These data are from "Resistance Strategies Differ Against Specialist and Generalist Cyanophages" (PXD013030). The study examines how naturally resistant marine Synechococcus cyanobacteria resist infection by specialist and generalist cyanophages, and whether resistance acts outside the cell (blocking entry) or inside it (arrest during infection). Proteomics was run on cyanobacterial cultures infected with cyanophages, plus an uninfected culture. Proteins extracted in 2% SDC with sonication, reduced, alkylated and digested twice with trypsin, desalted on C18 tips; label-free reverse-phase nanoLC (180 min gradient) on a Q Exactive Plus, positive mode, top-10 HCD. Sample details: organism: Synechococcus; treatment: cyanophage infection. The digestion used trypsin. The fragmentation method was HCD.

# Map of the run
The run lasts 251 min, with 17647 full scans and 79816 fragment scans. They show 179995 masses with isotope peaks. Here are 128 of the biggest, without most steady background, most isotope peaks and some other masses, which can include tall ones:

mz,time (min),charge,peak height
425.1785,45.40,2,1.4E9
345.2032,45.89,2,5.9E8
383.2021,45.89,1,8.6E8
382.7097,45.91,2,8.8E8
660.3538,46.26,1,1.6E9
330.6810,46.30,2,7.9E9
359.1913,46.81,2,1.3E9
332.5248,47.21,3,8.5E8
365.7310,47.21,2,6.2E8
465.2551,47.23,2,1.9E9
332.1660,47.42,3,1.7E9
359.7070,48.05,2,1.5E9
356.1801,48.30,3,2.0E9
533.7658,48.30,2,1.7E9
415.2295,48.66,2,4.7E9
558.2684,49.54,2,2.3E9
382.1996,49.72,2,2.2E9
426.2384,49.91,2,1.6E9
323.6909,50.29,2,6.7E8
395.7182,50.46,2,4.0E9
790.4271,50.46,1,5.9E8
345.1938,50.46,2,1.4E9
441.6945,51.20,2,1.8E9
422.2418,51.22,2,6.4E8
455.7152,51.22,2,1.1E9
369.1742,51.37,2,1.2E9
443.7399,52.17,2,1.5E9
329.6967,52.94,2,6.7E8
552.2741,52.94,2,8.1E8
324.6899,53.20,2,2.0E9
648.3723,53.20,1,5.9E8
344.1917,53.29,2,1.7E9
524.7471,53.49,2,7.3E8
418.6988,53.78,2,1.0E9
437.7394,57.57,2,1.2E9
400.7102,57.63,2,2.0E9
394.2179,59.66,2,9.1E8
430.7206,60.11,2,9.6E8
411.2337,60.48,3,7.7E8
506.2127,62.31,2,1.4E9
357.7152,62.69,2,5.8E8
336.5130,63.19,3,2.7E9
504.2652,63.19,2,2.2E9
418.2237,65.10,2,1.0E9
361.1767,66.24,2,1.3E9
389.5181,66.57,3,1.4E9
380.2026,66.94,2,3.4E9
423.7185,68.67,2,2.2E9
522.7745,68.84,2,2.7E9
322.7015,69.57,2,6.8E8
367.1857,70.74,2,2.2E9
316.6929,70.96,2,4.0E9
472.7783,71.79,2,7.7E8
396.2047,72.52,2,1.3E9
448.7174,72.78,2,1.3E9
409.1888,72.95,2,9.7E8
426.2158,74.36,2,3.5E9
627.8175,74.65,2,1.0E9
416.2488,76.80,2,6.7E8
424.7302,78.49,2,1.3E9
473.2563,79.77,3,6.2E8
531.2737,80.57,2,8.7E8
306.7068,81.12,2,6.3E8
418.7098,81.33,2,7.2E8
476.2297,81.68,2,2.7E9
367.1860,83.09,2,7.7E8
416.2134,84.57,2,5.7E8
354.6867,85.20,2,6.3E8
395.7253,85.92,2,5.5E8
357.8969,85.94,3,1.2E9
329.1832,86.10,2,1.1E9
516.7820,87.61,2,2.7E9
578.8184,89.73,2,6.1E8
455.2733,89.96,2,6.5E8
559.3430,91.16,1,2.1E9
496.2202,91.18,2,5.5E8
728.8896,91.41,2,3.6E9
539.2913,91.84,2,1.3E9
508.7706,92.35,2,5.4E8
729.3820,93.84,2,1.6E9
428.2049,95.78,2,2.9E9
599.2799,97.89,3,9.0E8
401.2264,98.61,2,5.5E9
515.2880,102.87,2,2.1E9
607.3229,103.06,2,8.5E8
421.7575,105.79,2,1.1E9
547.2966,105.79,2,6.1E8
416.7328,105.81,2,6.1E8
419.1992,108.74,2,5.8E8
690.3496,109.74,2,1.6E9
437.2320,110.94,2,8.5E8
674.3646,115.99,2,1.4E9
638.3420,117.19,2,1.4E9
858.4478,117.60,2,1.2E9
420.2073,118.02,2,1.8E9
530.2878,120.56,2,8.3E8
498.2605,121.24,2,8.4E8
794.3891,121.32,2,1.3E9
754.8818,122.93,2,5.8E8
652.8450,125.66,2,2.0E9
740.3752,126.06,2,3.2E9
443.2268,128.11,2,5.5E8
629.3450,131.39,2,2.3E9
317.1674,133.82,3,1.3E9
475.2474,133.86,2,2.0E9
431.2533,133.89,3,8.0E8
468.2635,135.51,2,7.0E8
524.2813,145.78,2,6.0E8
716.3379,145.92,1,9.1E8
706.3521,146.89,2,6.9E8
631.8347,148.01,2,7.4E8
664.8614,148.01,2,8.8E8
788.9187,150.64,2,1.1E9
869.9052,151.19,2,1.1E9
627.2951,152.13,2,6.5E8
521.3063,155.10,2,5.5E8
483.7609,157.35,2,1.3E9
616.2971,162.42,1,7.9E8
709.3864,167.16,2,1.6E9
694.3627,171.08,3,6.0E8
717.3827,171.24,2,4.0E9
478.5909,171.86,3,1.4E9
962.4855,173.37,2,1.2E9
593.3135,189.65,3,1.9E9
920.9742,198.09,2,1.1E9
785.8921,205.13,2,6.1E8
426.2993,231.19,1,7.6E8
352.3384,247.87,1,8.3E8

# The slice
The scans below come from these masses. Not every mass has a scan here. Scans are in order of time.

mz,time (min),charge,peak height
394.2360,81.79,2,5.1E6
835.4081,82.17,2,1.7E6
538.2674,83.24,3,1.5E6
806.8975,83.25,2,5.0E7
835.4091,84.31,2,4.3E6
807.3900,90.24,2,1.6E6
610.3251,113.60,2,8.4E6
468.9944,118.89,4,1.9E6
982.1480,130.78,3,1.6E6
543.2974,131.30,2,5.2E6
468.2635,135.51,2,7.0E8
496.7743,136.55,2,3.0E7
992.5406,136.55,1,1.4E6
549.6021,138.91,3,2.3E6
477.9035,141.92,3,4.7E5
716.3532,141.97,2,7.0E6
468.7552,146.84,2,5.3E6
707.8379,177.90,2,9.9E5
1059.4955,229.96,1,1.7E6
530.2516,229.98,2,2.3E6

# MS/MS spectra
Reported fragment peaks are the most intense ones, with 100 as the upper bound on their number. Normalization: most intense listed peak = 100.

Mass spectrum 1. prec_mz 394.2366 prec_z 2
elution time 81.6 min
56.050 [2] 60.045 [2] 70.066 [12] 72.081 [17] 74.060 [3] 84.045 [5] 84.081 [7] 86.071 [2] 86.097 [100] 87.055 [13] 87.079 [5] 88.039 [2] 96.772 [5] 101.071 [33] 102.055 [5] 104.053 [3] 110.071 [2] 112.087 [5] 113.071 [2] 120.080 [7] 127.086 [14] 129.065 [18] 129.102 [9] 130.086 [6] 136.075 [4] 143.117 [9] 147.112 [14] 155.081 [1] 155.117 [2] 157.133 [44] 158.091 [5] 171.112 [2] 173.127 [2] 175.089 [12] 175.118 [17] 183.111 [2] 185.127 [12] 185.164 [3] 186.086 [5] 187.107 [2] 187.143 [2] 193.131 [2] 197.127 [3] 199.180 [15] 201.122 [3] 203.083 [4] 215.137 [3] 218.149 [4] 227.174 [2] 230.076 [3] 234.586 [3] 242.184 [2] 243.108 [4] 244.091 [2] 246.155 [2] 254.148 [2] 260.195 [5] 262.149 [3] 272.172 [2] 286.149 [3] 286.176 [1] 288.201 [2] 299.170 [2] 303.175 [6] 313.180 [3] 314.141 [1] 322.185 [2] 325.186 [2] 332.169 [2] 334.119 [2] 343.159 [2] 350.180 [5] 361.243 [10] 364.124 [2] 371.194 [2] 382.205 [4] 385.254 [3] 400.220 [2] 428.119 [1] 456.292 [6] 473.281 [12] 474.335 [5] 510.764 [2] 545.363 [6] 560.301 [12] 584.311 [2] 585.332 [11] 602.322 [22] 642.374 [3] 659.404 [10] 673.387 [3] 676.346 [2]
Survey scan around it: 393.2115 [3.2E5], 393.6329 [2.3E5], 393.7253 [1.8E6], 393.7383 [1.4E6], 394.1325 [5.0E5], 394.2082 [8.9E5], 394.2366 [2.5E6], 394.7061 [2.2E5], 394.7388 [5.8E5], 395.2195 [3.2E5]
Proposed sequence: GANAITLK
Chance of being right: 98%
Identified fragments:
- y1, 147.112
- y2, 260.195
- y3, 361.243
- y5, 545.363
- y6, 659.404
- b2, 129.065
- b3, 243.108
- b4, 314.141
- y1-H2O, 129.102
- y1-NH3, 130.086
- y2-H2O, 242.184
- y6-NH3, 642.374
- a2, 101.071
- a4, 286.149
- int(AIT), 286.176
- int(NAI), 299.170
- int(NAIT), 400.220
- imm(T), 74.060
- imm(K-NH3), 84.081
- imm(L/I), 86.097
- imm(N), 87.055

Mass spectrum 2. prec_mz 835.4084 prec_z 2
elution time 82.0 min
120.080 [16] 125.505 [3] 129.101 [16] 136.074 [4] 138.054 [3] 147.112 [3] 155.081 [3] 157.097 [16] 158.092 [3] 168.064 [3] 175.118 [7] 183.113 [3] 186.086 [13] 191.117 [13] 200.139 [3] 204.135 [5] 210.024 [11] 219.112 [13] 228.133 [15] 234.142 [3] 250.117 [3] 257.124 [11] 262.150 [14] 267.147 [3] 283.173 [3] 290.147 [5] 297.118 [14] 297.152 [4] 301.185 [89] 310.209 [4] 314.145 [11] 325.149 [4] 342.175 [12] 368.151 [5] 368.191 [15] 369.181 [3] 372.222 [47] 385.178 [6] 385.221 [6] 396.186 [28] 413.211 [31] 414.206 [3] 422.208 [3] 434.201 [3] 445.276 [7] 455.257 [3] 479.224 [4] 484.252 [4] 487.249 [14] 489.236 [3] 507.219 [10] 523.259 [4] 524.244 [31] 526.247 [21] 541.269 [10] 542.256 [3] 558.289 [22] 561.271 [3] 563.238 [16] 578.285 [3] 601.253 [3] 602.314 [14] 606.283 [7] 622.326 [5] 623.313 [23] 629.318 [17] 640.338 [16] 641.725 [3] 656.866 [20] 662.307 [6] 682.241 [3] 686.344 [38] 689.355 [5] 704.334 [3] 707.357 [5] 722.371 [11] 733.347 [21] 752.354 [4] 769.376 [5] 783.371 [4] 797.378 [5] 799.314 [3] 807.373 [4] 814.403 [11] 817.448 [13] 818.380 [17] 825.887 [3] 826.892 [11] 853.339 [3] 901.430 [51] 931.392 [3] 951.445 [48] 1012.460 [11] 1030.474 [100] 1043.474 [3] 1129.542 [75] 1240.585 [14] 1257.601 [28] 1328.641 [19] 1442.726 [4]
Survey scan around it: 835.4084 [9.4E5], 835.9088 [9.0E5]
Proposed sequence: unassigned

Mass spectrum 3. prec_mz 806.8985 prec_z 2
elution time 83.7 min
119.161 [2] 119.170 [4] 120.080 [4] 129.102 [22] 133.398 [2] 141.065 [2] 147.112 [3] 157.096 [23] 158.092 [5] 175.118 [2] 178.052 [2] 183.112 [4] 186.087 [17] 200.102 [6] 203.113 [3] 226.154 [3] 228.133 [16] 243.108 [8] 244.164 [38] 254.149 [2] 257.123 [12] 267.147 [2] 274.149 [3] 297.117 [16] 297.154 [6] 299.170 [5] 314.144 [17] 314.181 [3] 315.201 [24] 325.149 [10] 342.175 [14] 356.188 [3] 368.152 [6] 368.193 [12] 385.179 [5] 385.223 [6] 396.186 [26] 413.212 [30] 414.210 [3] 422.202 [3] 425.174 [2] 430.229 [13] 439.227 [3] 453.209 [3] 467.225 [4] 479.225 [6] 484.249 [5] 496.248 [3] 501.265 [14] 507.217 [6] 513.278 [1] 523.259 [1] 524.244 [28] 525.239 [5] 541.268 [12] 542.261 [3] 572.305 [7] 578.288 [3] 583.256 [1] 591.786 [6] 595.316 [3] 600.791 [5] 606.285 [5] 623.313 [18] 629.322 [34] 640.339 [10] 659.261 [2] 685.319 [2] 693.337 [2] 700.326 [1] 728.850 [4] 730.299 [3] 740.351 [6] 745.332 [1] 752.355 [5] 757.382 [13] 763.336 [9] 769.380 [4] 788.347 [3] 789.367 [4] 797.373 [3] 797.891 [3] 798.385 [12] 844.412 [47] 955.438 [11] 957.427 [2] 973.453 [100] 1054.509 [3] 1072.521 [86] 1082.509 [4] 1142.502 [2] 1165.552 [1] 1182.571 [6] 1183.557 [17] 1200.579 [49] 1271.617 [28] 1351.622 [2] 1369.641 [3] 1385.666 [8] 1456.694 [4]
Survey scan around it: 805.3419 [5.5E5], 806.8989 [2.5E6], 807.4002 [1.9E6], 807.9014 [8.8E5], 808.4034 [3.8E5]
Proposed sequence: GVANAQVESQGAADAPK
Chance of being right: 99%
Identified fragments:
- y1, 147.112
- y2, 244.164
- y3, 315.201
- y4, 430.229
- y5, 501.265
- y6, 572.305
- y7, 629.322
- y8, 757.382
- y9, 844.412
- y10, 973.453
- y11, 1072.521
- y12, 1200.579
- y12++, 600.791
- y13, 1271.617
- y14, 1385.666
- y14++, 693.337
- y15, 1456.694
- y15++, 728.850
- b2, 157.096
- b3, 228.133
- b4, 342.175
- b5, 413.212
- b6, 541.268
- b7, 640.339
- b8, 769.380
- b13, 1183.557
- y2-H2O, 226.154
- y8-NH3, 740.351
- y10-H2O, 955.438
- y11-H2O, 1054.509
- y12-H2O, 1182.571
- y12-H2O++, 591.786
- b4-NH3, 325.149
- b5-NH3, 396.186
- b6-H2O, 523.259
- b6-NH3, 524.244
- b7-NH3, 623.313
- b8-NH3, 752.355
- b13-H2O, 1165.552
- b15-H2O, 1351.622
- a2, 129.102
- a4, 314.181
- a6, 513.278
- prec-H2O++, 797.891
- prec-NH3++, 798.385
- int(AN-CO), 158.092
- int(AN), 186.087
- int(AQ), 200.102
- int(ANA), 257.123
- int(AQV), 299.170
- int(NAQ), 314.144
- int(VANA), 356.188
- int(ANAQ), 385.179

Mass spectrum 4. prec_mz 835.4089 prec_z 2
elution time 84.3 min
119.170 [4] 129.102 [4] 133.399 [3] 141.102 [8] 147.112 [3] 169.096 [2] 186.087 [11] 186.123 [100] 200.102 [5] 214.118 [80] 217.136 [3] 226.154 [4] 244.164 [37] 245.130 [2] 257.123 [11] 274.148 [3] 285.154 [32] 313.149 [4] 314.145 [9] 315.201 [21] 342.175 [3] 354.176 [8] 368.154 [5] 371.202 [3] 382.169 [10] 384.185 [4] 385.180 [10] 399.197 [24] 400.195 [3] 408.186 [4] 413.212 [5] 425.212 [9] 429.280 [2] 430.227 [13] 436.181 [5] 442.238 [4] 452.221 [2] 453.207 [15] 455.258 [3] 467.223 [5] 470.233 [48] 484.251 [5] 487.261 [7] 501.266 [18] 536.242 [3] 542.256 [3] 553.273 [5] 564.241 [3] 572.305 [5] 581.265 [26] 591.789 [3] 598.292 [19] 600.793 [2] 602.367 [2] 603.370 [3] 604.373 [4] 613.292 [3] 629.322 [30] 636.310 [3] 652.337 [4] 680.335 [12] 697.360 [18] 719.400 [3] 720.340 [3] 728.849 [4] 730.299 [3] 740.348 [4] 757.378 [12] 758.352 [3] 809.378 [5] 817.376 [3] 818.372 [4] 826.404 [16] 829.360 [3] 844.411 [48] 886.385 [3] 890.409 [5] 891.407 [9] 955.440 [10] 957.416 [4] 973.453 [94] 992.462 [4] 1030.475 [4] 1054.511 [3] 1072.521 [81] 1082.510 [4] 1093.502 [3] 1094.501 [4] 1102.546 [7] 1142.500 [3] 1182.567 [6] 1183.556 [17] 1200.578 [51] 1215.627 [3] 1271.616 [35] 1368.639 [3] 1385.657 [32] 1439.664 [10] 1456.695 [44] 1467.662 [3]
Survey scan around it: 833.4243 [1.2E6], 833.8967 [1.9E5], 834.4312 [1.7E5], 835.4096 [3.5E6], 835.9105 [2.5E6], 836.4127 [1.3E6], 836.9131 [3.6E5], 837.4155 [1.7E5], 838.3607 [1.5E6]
Proposed sequence: no reliable match

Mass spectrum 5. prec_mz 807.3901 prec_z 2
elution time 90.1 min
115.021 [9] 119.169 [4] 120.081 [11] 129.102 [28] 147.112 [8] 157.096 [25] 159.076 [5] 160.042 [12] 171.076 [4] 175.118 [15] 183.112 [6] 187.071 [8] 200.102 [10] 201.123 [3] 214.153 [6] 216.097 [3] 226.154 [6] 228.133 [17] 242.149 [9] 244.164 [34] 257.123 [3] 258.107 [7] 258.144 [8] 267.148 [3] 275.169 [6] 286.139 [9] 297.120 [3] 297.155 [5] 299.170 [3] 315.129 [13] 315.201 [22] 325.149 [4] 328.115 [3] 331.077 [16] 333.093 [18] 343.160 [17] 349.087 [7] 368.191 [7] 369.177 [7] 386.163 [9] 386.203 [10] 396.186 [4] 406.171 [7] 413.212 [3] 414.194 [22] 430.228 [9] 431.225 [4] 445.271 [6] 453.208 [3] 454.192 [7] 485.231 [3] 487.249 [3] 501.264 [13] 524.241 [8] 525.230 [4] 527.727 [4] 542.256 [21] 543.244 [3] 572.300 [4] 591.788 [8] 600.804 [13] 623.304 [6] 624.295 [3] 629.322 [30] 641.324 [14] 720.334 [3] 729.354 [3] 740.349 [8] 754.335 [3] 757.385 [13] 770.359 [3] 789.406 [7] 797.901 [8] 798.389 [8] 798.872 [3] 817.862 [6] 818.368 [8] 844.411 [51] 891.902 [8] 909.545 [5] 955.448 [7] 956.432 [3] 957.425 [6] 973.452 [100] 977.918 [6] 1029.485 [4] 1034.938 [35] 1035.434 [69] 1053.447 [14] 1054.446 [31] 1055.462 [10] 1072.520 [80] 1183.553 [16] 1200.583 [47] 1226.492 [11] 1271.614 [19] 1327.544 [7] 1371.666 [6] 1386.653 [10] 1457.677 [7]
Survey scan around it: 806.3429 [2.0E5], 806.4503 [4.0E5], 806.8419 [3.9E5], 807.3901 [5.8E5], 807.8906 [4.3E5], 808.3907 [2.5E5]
Against scan 3, the neutral mass is about 0.98 Da heavier. Recurring here: that scan's y6, y7, y8, y9, y10, y11, y12 and y13. Shifted by that mass: scan 3's b4 to 343.160, b5 to 414.194, b6 to 542.256, b7 to 641.324, b8 to 770.359.
Proposed sequence: GVAN[Deamidated]AQVESQGAADAPK
Chance of being right: 99%
Identified fragments:
- y1, 147.112
- y2, 244.164
- y3, 315.201
- y4, 430.228
- y5, 501.264
- y6, 572.300
- y7, 629.322
- y8, 757.385
- y9, 844.411
- y10, 973.452
- y11, 1072.520
- y12, 1200.583
- y13, 1271.614
- y14, 1386.653
- y15, 1457.677
- b2, 157.096
- b3, 228.133
- b4, 343.160
- b5, 414.194
- b6, 542.256
- b7, 641.324
- b8, 770.359
- y2-H2O, 226.154
- y8-NH3, 740.349
- y10-H2O, 955.448
- y10-NH3, 956.432
- y12-NH3, 1183.553
- y12-H2O++, 591.788
- y15-H2O++, 720.334
- b4-H2O, 325.149
- b5-H2O, 396.186
- b6-H2O, 524.241
- b6-NH3, 525.230
- b7-H2O, 623.304
- b7-NH3, 624.295
- a2, 129.102
- a5, 386.203
- prec-H2O++, 798.389
- prec-NH3++, 798.872
- int(AN[Deamidated]-CO), 159.076
- int(AN[Deamidated]), 187.071
- int(AQ), 200.102
- int(SQ), 216.097
- int(QGA), 257.123
- int(AN[Deamidated]A), 258.107
- int(VAN[Deamidated]), 286.139
- int(AQV), 299.170
- int(N[Deamidated]AQ), 315.129
- int(AN[Deamidated]AQ), 386.163

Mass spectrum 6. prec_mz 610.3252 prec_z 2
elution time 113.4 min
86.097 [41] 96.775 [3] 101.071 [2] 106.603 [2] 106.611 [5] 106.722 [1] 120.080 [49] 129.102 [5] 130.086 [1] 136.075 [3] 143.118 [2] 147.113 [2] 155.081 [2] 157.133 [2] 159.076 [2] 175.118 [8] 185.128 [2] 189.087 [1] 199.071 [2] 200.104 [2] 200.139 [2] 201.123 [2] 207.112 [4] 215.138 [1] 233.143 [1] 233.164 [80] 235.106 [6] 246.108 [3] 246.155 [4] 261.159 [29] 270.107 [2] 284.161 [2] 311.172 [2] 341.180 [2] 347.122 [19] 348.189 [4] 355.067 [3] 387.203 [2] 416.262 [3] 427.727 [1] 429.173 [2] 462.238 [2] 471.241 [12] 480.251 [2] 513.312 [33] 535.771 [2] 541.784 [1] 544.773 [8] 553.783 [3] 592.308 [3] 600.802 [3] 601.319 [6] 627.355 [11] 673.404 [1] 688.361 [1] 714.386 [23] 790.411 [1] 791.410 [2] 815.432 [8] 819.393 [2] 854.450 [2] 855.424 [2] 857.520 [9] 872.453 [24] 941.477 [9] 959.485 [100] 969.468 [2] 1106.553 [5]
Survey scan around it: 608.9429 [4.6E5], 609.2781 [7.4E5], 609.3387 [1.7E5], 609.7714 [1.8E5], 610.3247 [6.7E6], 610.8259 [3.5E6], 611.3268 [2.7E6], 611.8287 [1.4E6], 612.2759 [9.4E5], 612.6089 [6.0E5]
Proposed sequence: LFSGTSNPGLAR
Chance of being right: 99%
Identified fragments:
- y1, 175.118
- y2, 246.155
- y4, 416.262
- y5, 513.312
- y6, 627.355
- y7, 714.386
- y8, 815.432
- y9, 872.453
- y10, 959.485
- y10++, 480.251
- y11, 1106.553
- y11++, 553.783
- b2, 261.159
- b3, 348.189
- y9-H2O, 854.450
- y9-NH3, 855.424
- y9-H2O++, 427.727
- y10-H2O, 941.477
- y10-H2O++, 471.241
- y11-H2O++, 544.773
- b4-H2O, 387.203
- a2, 233.164
- prec-H2O++, 601.319
- int(PG), 155.081
- int(LA-CO), 157.133
- int(GT), 159.076
- int(LA), 185.128
- int(TS), 189.087
- int(FS-CO), 207.112
- int(FS), 235.106
- int(SGT), 246.108
- imm(L/I), 86.097
- imm(F), 120.080

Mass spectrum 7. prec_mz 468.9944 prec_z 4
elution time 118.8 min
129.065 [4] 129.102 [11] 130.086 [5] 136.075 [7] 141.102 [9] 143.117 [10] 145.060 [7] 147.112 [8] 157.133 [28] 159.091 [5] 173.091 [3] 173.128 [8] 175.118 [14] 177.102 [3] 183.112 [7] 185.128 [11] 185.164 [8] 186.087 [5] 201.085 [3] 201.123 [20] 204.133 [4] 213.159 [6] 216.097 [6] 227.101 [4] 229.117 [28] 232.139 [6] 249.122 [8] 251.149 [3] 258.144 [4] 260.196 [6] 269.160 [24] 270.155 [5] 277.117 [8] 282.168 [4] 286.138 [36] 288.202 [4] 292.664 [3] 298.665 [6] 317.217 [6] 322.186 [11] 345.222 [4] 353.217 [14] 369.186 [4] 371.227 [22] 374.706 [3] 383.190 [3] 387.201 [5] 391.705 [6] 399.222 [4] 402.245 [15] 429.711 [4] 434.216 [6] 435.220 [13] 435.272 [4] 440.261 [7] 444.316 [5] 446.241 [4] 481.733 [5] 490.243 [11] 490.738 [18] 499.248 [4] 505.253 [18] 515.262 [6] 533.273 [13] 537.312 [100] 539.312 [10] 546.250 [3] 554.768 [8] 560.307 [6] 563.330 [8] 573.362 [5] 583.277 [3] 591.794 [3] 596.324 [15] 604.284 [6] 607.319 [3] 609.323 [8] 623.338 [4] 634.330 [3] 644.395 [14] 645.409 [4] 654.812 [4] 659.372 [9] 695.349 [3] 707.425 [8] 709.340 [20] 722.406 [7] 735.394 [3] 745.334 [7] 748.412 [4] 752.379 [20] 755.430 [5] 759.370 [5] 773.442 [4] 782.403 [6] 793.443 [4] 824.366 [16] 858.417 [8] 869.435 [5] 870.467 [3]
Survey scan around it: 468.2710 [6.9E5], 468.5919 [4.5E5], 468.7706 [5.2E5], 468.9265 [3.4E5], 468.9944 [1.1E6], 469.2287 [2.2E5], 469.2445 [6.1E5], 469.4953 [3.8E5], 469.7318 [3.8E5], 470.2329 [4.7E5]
Proposed sequence: AIHLQQGQQSWGHGLGR
Chance of being right: 99%
Identified fragments:
- y1, 175.118
- y2, 232.139
- y3, 345.222
- y4, 402.245
- y5++, 270.155
- y6, 596.324
- y6++, 298.665
- y7, 782.403
- y7++, 391.705
- y8, 869.435
- y8++, 435.220
- y9++, 499.248
- y11++, 591.794
- b2, 185.128
- b3, 322.186
- b4, 435.272
- b5, 563.330
- b5++, 282.168
- b7, 748.412
- b7++, 374.706
- y7-NH3++, 383.190
- y9-H2O++, 490.243
- y9-NH3++, 490.738
- y10-NH3++, 554.768
- y11-NH3++, 583.277
- a2, 157.133
- imm(W), 159.091
Probably co-isolated: LDGIPPAPR, charge 2, m/z 468.27; its peaks: b2 229.117, b3 286.138, b4 399.222, y4 440.261, y5 537.312

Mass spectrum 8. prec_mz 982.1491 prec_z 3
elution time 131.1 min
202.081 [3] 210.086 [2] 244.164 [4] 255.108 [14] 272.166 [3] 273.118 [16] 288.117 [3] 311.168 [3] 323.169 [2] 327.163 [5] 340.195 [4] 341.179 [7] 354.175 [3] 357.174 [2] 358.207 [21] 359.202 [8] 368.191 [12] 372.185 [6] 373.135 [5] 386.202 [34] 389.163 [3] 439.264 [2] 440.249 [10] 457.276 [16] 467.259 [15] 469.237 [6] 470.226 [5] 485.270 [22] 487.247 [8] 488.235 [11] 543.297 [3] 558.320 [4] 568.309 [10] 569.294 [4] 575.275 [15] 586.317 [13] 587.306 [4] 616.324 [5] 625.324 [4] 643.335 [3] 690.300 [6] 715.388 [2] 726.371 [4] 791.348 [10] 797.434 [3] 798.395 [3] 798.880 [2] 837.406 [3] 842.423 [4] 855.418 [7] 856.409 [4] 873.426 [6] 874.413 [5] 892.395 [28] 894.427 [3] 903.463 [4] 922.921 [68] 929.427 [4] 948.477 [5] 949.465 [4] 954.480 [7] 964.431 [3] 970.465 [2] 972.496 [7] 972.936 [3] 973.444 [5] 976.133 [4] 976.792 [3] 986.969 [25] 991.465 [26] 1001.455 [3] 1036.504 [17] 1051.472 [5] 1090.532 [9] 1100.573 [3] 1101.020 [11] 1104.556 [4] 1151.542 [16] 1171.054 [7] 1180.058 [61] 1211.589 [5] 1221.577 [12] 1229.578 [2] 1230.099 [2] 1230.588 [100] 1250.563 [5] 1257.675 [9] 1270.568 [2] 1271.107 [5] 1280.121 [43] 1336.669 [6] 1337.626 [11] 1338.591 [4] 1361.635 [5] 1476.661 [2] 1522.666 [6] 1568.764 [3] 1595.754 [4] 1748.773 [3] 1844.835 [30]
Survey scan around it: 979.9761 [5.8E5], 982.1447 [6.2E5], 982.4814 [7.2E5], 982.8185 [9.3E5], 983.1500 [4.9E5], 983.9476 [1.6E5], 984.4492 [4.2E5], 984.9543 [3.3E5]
Proposed sequence: GGSALVTGTEVKPPQGGASC[Carbamidomethyl]VVTTDSESPR
Chance of being right: 99%
Identified fragments:
- y3, 359.202
- y5, 575.275
- y6, 690.300
- y7, 791.348
- y8, 892.395
- y9, 991.465
- y10, 1090.532
- y11, 1250.563
- y15, 1522.666
- y18, 1844.835
- y18++, 922.921
- y19++, 986.969
- y20++, 1036.504
- y21++, 1101.020
- y22++, 1151.542
- y23++, 1180.058
- y24++, 1230.588
- y25++, 1280.121
- y26++, 1336.669
- b3, 202.081
- b4, 273.118
- b5, 386.202
- b6, 485.270
- b7, 586.317
- b8, 643.335
- b10, 873.426
- b11, 972.496
- y23-H2O++, 1171.054
- y24-H2O++, 1221.577
- y25-H2O++, 1271.107
- b4-H2O, 255.108
- b5-H2O, 368.191
- b6-H2O, 467.259
- b7-H2O, 568.309
- b8-H2O, 625.324
- b9-H2O, 726.371
- b10-H2O, 855.418
- b11-H2O, 954.480
- a5, 358.207
- a6, 457.276
- a7, 558.320
- prec-H2O+++, 976.133
- int(GTE), 288.117
- int(PPQ), 323.169
- int(TGTE), 389.163

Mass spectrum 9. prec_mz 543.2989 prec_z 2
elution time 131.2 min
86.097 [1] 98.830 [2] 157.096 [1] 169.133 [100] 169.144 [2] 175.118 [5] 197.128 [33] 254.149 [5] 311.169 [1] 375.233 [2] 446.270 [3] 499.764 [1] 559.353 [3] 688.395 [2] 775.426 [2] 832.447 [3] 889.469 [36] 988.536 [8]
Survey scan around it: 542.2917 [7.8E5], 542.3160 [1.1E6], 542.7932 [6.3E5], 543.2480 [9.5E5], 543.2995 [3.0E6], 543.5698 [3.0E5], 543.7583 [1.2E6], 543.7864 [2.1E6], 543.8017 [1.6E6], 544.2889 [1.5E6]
Proposed sequence: PVGGSELASLR
Chance of being right: 99%
Identified fragments:
- y1, 175.118
- y3, 375.233
- y4, 446.270
- y5, 559.353
- y6, 688.395
- y7, 775.426
- y8, 832.447
- y9, 889.469
- y10, 988.536
- b2, 197.128
- b3, 254.149
- b4, 311.169
- a2, 169.133
- int(VG), 157.096
- imm(L/I), 86.097

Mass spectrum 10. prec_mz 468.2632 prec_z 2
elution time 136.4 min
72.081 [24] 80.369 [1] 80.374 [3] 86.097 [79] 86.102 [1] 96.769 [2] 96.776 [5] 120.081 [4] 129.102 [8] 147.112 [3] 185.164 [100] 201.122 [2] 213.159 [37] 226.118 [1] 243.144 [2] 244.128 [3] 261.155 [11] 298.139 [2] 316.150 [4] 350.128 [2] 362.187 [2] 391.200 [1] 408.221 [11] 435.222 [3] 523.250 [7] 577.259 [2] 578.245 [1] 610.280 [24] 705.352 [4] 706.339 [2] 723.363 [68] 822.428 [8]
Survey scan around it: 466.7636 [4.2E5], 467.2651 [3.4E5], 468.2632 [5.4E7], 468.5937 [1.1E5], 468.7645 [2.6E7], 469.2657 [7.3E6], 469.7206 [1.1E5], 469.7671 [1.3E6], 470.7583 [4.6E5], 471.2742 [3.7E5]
Proposed sequence: LVLSDFNK
Chance of being right: 99%
Identified fragments:
- y1, 147.112
- y2, 261.155
- y3, 408.221
- y4, 523.250
- y5, 610.280
- y6, 723.363
- y6++, 362.187
- y7, 822.428
- b2, 213.159
- y1-H2O, 129.102
- y2-H2O, 243.144
- y2-NH3, 244.128
- y3-NH3, 391.200
- y6-H2O, 705.352
- y6-NH3, 706.339
- a2, 185.164
- int(LS), 201.122
- int(LSD-H2O), 298.139
- int(LSD), 316.150
- imm(V), 72.081
- imm(L/I), 86.097
- imm(F), 120.081

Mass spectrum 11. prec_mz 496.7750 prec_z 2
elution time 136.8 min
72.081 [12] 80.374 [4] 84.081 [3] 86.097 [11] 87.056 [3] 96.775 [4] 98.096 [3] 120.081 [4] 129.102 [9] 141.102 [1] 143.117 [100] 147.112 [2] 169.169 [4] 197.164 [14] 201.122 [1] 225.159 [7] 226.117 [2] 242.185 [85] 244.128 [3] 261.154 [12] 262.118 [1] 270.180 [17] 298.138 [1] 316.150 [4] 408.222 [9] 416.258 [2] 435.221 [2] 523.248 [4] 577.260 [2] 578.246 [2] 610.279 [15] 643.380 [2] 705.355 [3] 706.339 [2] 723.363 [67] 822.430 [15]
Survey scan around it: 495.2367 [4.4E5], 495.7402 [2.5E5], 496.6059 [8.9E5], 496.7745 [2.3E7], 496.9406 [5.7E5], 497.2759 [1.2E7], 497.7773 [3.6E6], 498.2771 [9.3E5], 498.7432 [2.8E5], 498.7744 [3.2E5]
Compared with scan 10, this peptide measures about 57.02 Da heavier. Shared peaks include scan 10's y1, y2, y3, y4, y5, y6 and y7. Shifted by that mass: that scan's b2 to 270.180.
Proposed sequence: [Carbamidomethyl]-LVLSDFNK
Chance of being right: 85%
Identified fragments:
- y1, 147.112
- y2, 261.154
- y3, 408.222
- y4, 523.248
- y5, 610.279
- y6, 723.363
- y7, 822.430
- b2, 270.180
- y1-H2O, 129.102
- y2-NH3, 244.128
- y6-H2O, 705.355
- y6-NH3, 706.339
- a1, 143.117
- a2, 242.185
- int(LS), 201.122
- int(FN), 262.118
- int(LSD-H2O), 298.138
- int(LSD), 316.150
- imm(V), 72.081
- imm(K-NH3), 84.081
- imm(L/I), 86.097
- imm(N), 87.056
- imm(F), 120.081

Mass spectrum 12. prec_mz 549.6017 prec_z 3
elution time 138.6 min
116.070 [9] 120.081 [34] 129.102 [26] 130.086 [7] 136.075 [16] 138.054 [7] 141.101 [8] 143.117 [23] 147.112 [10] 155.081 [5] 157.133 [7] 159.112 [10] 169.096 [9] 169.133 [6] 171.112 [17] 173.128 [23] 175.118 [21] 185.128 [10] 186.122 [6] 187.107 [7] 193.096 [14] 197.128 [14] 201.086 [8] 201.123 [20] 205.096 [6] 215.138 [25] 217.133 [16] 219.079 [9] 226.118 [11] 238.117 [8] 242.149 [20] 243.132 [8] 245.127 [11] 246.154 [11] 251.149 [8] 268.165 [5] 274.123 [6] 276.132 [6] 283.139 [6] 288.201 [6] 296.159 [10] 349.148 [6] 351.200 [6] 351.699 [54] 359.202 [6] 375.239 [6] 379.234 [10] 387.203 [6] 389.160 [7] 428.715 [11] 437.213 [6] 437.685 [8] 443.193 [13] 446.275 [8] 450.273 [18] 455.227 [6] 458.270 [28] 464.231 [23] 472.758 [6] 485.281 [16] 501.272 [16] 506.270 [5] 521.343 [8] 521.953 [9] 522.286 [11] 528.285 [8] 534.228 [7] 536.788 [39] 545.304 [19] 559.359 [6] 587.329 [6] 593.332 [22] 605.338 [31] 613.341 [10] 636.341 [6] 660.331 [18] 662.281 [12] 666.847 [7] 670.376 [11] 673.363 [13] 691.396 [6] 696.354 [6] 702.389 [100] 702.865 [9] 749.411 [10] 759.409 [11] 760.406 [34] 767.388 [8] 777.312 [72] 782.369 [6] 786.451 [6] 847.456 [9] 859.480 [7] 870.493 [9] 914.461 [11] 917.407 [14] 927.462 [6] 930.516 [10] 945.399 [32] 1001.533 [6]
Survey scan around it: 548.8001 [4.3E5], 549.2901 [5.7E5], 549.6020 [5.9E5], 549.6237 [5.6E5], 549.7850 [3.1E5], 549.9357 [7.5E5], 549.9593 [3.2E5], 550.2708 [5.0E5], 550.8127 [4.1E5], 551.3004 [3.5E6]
Proposed sequence: DRFDQDPAPFVSRP
Chance of being right: 99%
Identified fragments:
- y1, 116.070
- y3, 359.202
- y4, 458.270
- y5, 605.338
- y6, 702.389
- y6++, 351.699
- b4, 534.228
- b5, 662.281
- b6, 777.312
- b6++, 389.160
- b7++, 437.685
- b8, 945.399
- y5-H2O, 587.329
- a8, 917.407
- imm(F), 120.081

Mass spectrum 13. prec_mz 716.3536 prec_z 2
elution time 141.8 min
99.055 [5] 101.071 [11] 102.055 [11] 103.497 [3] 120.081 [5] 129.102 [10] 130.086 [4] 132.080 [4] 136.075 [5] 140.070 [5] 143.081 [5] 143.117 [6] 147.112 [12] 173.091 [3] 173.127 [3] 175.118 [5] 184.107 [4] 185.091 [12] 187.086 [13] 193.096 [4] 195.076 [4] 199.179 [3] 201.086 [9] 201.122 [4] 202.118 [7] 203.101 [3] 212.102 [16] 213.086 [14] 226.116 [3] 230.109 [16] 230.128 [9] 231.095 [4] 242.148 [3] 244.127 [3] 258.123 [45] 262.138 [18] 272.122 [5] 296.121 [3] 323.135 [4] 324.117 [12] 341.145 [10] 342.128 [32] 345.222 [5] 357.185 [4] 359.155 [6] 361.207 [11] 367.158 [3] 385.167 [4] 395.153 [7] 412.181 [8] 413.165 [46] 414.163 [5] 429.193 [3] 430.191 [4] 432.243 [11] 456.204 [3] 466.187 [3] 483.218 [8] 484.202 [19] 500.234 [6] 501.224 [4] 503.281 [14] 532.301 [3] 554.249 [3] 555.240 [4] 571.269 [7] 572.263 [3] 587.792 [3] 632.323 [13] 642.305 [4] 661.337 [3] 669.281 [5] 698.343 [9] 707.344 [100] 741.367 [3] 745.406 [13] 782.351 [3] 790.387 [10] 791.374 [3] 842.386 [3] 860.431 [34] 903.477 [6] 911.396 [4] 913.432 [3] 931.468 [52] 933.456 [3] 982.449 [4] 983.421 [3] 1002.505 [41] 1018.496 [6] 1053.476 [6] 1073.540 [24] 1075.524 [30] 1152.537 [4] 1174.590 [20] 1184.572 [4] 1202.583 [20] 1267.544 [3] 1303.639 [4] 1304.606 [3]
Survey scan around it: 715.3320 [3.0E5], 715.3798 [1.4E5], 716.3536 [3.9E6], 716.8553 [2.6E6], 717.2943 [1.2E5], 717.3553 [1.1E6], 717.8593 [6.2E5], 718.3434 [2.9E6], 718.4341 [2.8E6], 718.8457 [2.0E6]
Proposed sequence: QTEAAADLEAAVDK
Chance of being right: 99%
Identified fragments:
- y1, 147.112
- y2, 262.138
- y3, 361.207
- y4, 432.243
- y5, 503.281
- y6, 632.323
- y7, 745.406
- y8, 860.431
- y9, 931.468
- y10, 1002.505
- y11, 1073.540
- y12, 1202.583
- y13, 1303.639
- b3, 359.155
- b4, 430.191
- b5, 501.224
- b6, 572.263
- y1-H2O, 129.102
- y1-NH3, 130.086
- y2-H2O, 244.127
- y12-H2O, 1184.572
- b2-H2O, 212.102
- b2-NH3, 213.086
- b3-H2O, 341.145
- b3-NH3, 342.128
- b4-H2O, 412.181
- b4-NH3, 413.165
- b5-H2O, 483.218
- b5-NH3, 484.202
- b6-H2O, 554.249
- b6-NH3, 555.240
- b7-H2O, 669.281
- b10-H2O, 982.449
- b10-NH3, 983.421
- b11-H2O, 1053.476
- b12-H2O, 1152.537
- a1, 101.071
- a2, 202.118
- prec-H2O++, 707.344
- int(AA), 143.081
- int(EA-CO), 173.091
- int(EA), 201.086
- int(TE-CO), 203.101
- int(TE), 231.095
- int(AAV), 242.148
- int(EAA), 272.122
- int(ADLE), 429.193
- imm(E), 102.055

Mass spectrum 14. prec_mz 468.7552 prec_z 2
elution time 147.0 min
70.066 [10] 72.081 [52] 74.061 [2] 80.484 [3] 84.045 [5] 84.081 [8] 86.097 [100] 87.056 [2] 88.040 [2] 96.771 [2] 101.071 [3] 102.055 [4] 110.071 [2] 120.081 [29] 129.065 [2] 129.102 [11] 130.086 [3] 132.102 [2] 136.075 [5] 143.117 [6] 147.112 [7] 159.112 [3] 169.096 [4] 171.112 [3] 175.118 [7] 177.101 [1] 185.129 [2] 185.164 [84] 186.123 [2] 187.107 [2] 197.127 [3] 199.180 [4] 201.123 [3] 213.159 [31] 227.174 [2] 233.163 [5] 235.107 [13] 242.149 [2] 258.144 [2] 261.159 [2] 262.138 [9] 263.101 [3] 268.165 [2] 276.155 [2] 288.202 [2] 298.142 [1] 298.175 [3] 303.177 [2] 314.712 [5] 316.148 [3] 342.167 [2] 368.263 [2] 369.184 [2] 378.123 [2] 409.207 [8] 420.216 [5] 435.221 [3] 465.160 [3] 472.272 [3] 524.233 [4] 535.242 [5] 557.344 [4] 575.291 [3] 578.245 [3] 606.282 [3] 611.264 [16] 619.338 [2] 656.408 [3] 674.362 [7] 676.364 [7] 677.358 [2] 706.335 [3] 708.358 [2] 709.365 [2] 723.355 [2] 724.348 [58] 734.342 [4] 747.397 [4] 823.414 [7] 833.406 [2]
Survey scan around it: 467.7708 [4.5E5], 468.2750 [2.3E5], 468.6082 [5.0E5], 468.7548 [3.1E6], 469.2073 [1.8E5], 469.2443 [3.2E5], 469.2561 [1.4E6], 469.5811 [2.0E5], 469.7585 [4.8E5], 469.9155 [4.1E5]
Relative to scan 10, this peptide measures about 0.98 Da heavier. Recurring here: scan 10's b2 and y1. Shifted by that mass: that scan's y2 to 262.138, y3 to 409.207, y4 to 524.233, y5 to 611.264, y6 to 724.348.
Proposed sequence: LVLSDFN[Deamidated]K
Chance of being right: 99%
Identified fragments:
- y1, 147.112
- y2, 262.138
- y3, 409.207
- y4, 524.233
- y5, 611.264
- y6, 724.348
- y7, 823.414
- b2, 213.159
- y1-H2O, 129.102
- y1-NH3, 130.086
- y6-H2O, 706.335
- a2, 185.164
- int(LS), 201.123
- int(DF-CO), 235.107
- int(DF), 263.101
- int(LSD), 316.148
- int(SDFN[Deamidated]), 465.160
- imm(V), 72.081
- imm(K-NH3), 84.081
- imm(L/I), 86.097
- imm(D), 88.040
- imm(F), 120.081

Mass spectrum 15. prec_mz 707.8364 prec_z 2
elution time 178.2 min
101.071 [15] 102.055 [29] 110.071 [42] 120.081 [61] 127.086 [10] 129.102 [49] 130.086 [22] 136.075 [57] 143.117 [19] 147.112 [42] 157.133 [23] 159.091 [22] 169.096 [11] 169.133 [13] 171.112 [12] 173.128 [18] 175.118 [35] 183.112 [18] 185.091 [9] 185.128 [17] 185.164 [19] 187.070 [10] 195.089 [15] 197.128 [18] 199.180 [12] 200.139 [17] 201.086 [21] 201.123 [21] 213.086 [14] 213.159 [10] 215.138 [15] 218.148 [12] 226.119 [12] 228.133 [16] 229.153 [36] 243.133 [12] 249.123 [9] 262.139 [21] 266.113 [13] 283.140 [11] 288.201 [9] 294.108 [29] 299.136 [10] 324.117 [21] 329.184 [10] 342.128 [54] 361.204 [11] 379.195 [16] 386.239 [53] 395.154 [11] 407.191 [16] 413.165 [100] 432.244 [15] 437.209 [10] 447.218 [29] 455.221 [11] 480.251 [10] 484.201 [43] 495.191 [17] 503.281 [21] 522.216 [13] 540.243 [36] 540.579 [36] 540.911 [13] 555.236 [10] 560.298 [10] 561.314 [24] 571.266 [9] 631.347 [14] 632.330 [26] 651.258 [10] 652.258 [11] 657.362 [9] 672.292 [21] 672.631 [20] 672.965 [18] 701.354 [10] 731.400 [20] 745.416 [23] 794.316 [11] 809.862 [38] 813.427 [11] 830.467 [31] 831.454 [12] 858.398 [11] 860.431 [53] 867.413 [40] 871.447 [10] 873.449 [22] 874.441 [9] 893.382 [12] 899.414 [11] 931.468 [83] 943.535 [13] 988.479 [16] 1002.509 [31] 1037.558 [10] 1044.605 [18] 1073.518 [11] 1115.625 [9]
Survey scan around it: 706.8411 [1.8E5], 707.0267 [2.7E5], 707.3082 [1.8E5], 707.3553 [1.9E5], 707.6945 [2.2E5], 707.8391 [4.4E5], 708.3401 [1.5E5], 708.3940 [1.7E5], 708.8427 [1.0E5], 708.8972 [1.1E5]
Relative to scan 13, this peptide measures about 17.03 Da lighter. Shared peaks include scan 13's y2, y3, y4, y5, y6, y8, y9 and y10. Shifted by that mass: scan 13's b3 to 342.128, b4 to 413.165, b5 to 484.201, b6 to 555.236.
Proposed sequence: [Gln->pyro-Glu]-QTEAAADLEAAVDK
Chance of being right: 99%
Identified fragments:
- y1, 147.112
- y2, 262.139
- y3, 361.204
- y4, 432.244
- y5, 503.281
- y6, 632.330
- y8, 860.431
- y9, 931.468
- y10, 1002.509
- b2, 213.086
- b3, 342.128
- b4, 413.165
- b5, 484.201
- b6, 555.236
- y1-H2O, 129.102
- y1-NH3, 130.086
- b3-H2O, 324.117
- b4-H2O, 395.154
- b7-H2O, 652.258
- a2, 185.091
- imm(Q), 101.071
- imm(E), 102.055

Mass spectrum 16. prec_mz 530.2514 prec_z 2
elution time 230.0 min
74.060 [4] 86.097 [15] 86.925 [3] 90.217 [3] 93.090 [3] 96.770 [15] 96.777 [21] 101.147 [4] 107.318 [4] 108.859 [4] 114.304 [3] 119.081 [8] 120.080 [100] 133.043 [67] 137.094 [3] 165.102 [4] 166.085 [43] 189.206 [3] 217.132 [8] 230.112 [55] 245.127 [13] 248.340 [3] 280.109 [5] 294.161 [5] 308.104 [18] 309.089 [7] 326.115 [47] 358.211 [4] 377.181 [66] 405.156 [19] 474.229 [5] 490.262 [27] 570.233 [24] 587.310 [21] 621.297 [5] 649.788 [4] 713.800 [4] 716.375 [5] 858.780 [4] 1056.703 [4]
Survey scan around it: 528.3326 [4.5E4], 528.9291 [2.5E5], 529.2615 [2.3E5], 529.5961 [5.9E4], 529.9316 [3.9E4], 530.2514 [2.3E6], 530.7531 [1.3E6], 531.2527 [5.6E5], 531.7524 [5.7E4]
Proposed sequence: TQFLPFC[Carbamidomethyl]F
Chance of being right: 99%
Identified fragments:
- y1, 166.085
- y2, 326.115
- y4, 570.233
- b2, 230.112
- b3, 377.181
- b4, 490.262
- b5, 587.310
- y2-H2O, 308.104
- b6-H2O, 716.375
- a1, 74.060
- int(PF-CO), 217.132
- int(PF), 245.127
- int(FLP), 358.211
- int(PFC[Carbamidomethyl]), 405.156
- imm(L/I), 86.097
- imm(F), 120.080
- imm(C(cam)), 133.043

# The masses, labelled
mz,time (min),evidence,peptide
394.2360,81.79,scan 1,GANAITLK
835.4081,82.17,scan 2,unknown
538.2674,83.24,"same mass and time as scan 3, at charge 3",GVANAQVESQGAADAPK
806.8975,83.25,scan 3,GVANAQVESQGAADAPK
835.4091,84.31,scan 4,unknown
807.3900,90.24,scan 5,GVAN[Deamidated]AQVESQGAADAPK
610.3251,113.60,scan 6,LFSGTSNPGLAR
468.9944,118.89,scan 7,AIHLQQGQQSWGHGLGR
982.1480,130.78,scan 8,GGSALVTGTEVKPPQGGASC[Carbamidomethyl]VVTTDSESPR
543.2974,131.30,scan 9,PVGGSELASLR
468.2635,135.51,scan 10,LVLSDFNK
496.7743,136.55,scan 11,[Carbamidomethyl]-LVLSDFNK
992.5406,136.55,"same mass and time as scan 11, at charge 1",[Carbamidomethyl]-LVLSDFNK
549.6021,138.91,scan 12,DRFDQDPAPFVSRP
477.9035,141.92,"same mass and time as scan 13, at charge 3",QTEAAADLEAAVDK
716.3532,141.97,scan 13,QTEAAADLEAAVDK
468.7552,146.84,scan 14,LVLSDFN[Deamidated]K
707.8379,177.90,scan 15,[Gln->pyro-Glu]-QTEAAADLEAAVDK
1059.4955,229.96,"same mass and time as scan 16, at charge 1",TQFLPFC[Carbamidomethyl]F
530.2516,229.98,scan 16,TQFLPFC[Carbamidomethyl]F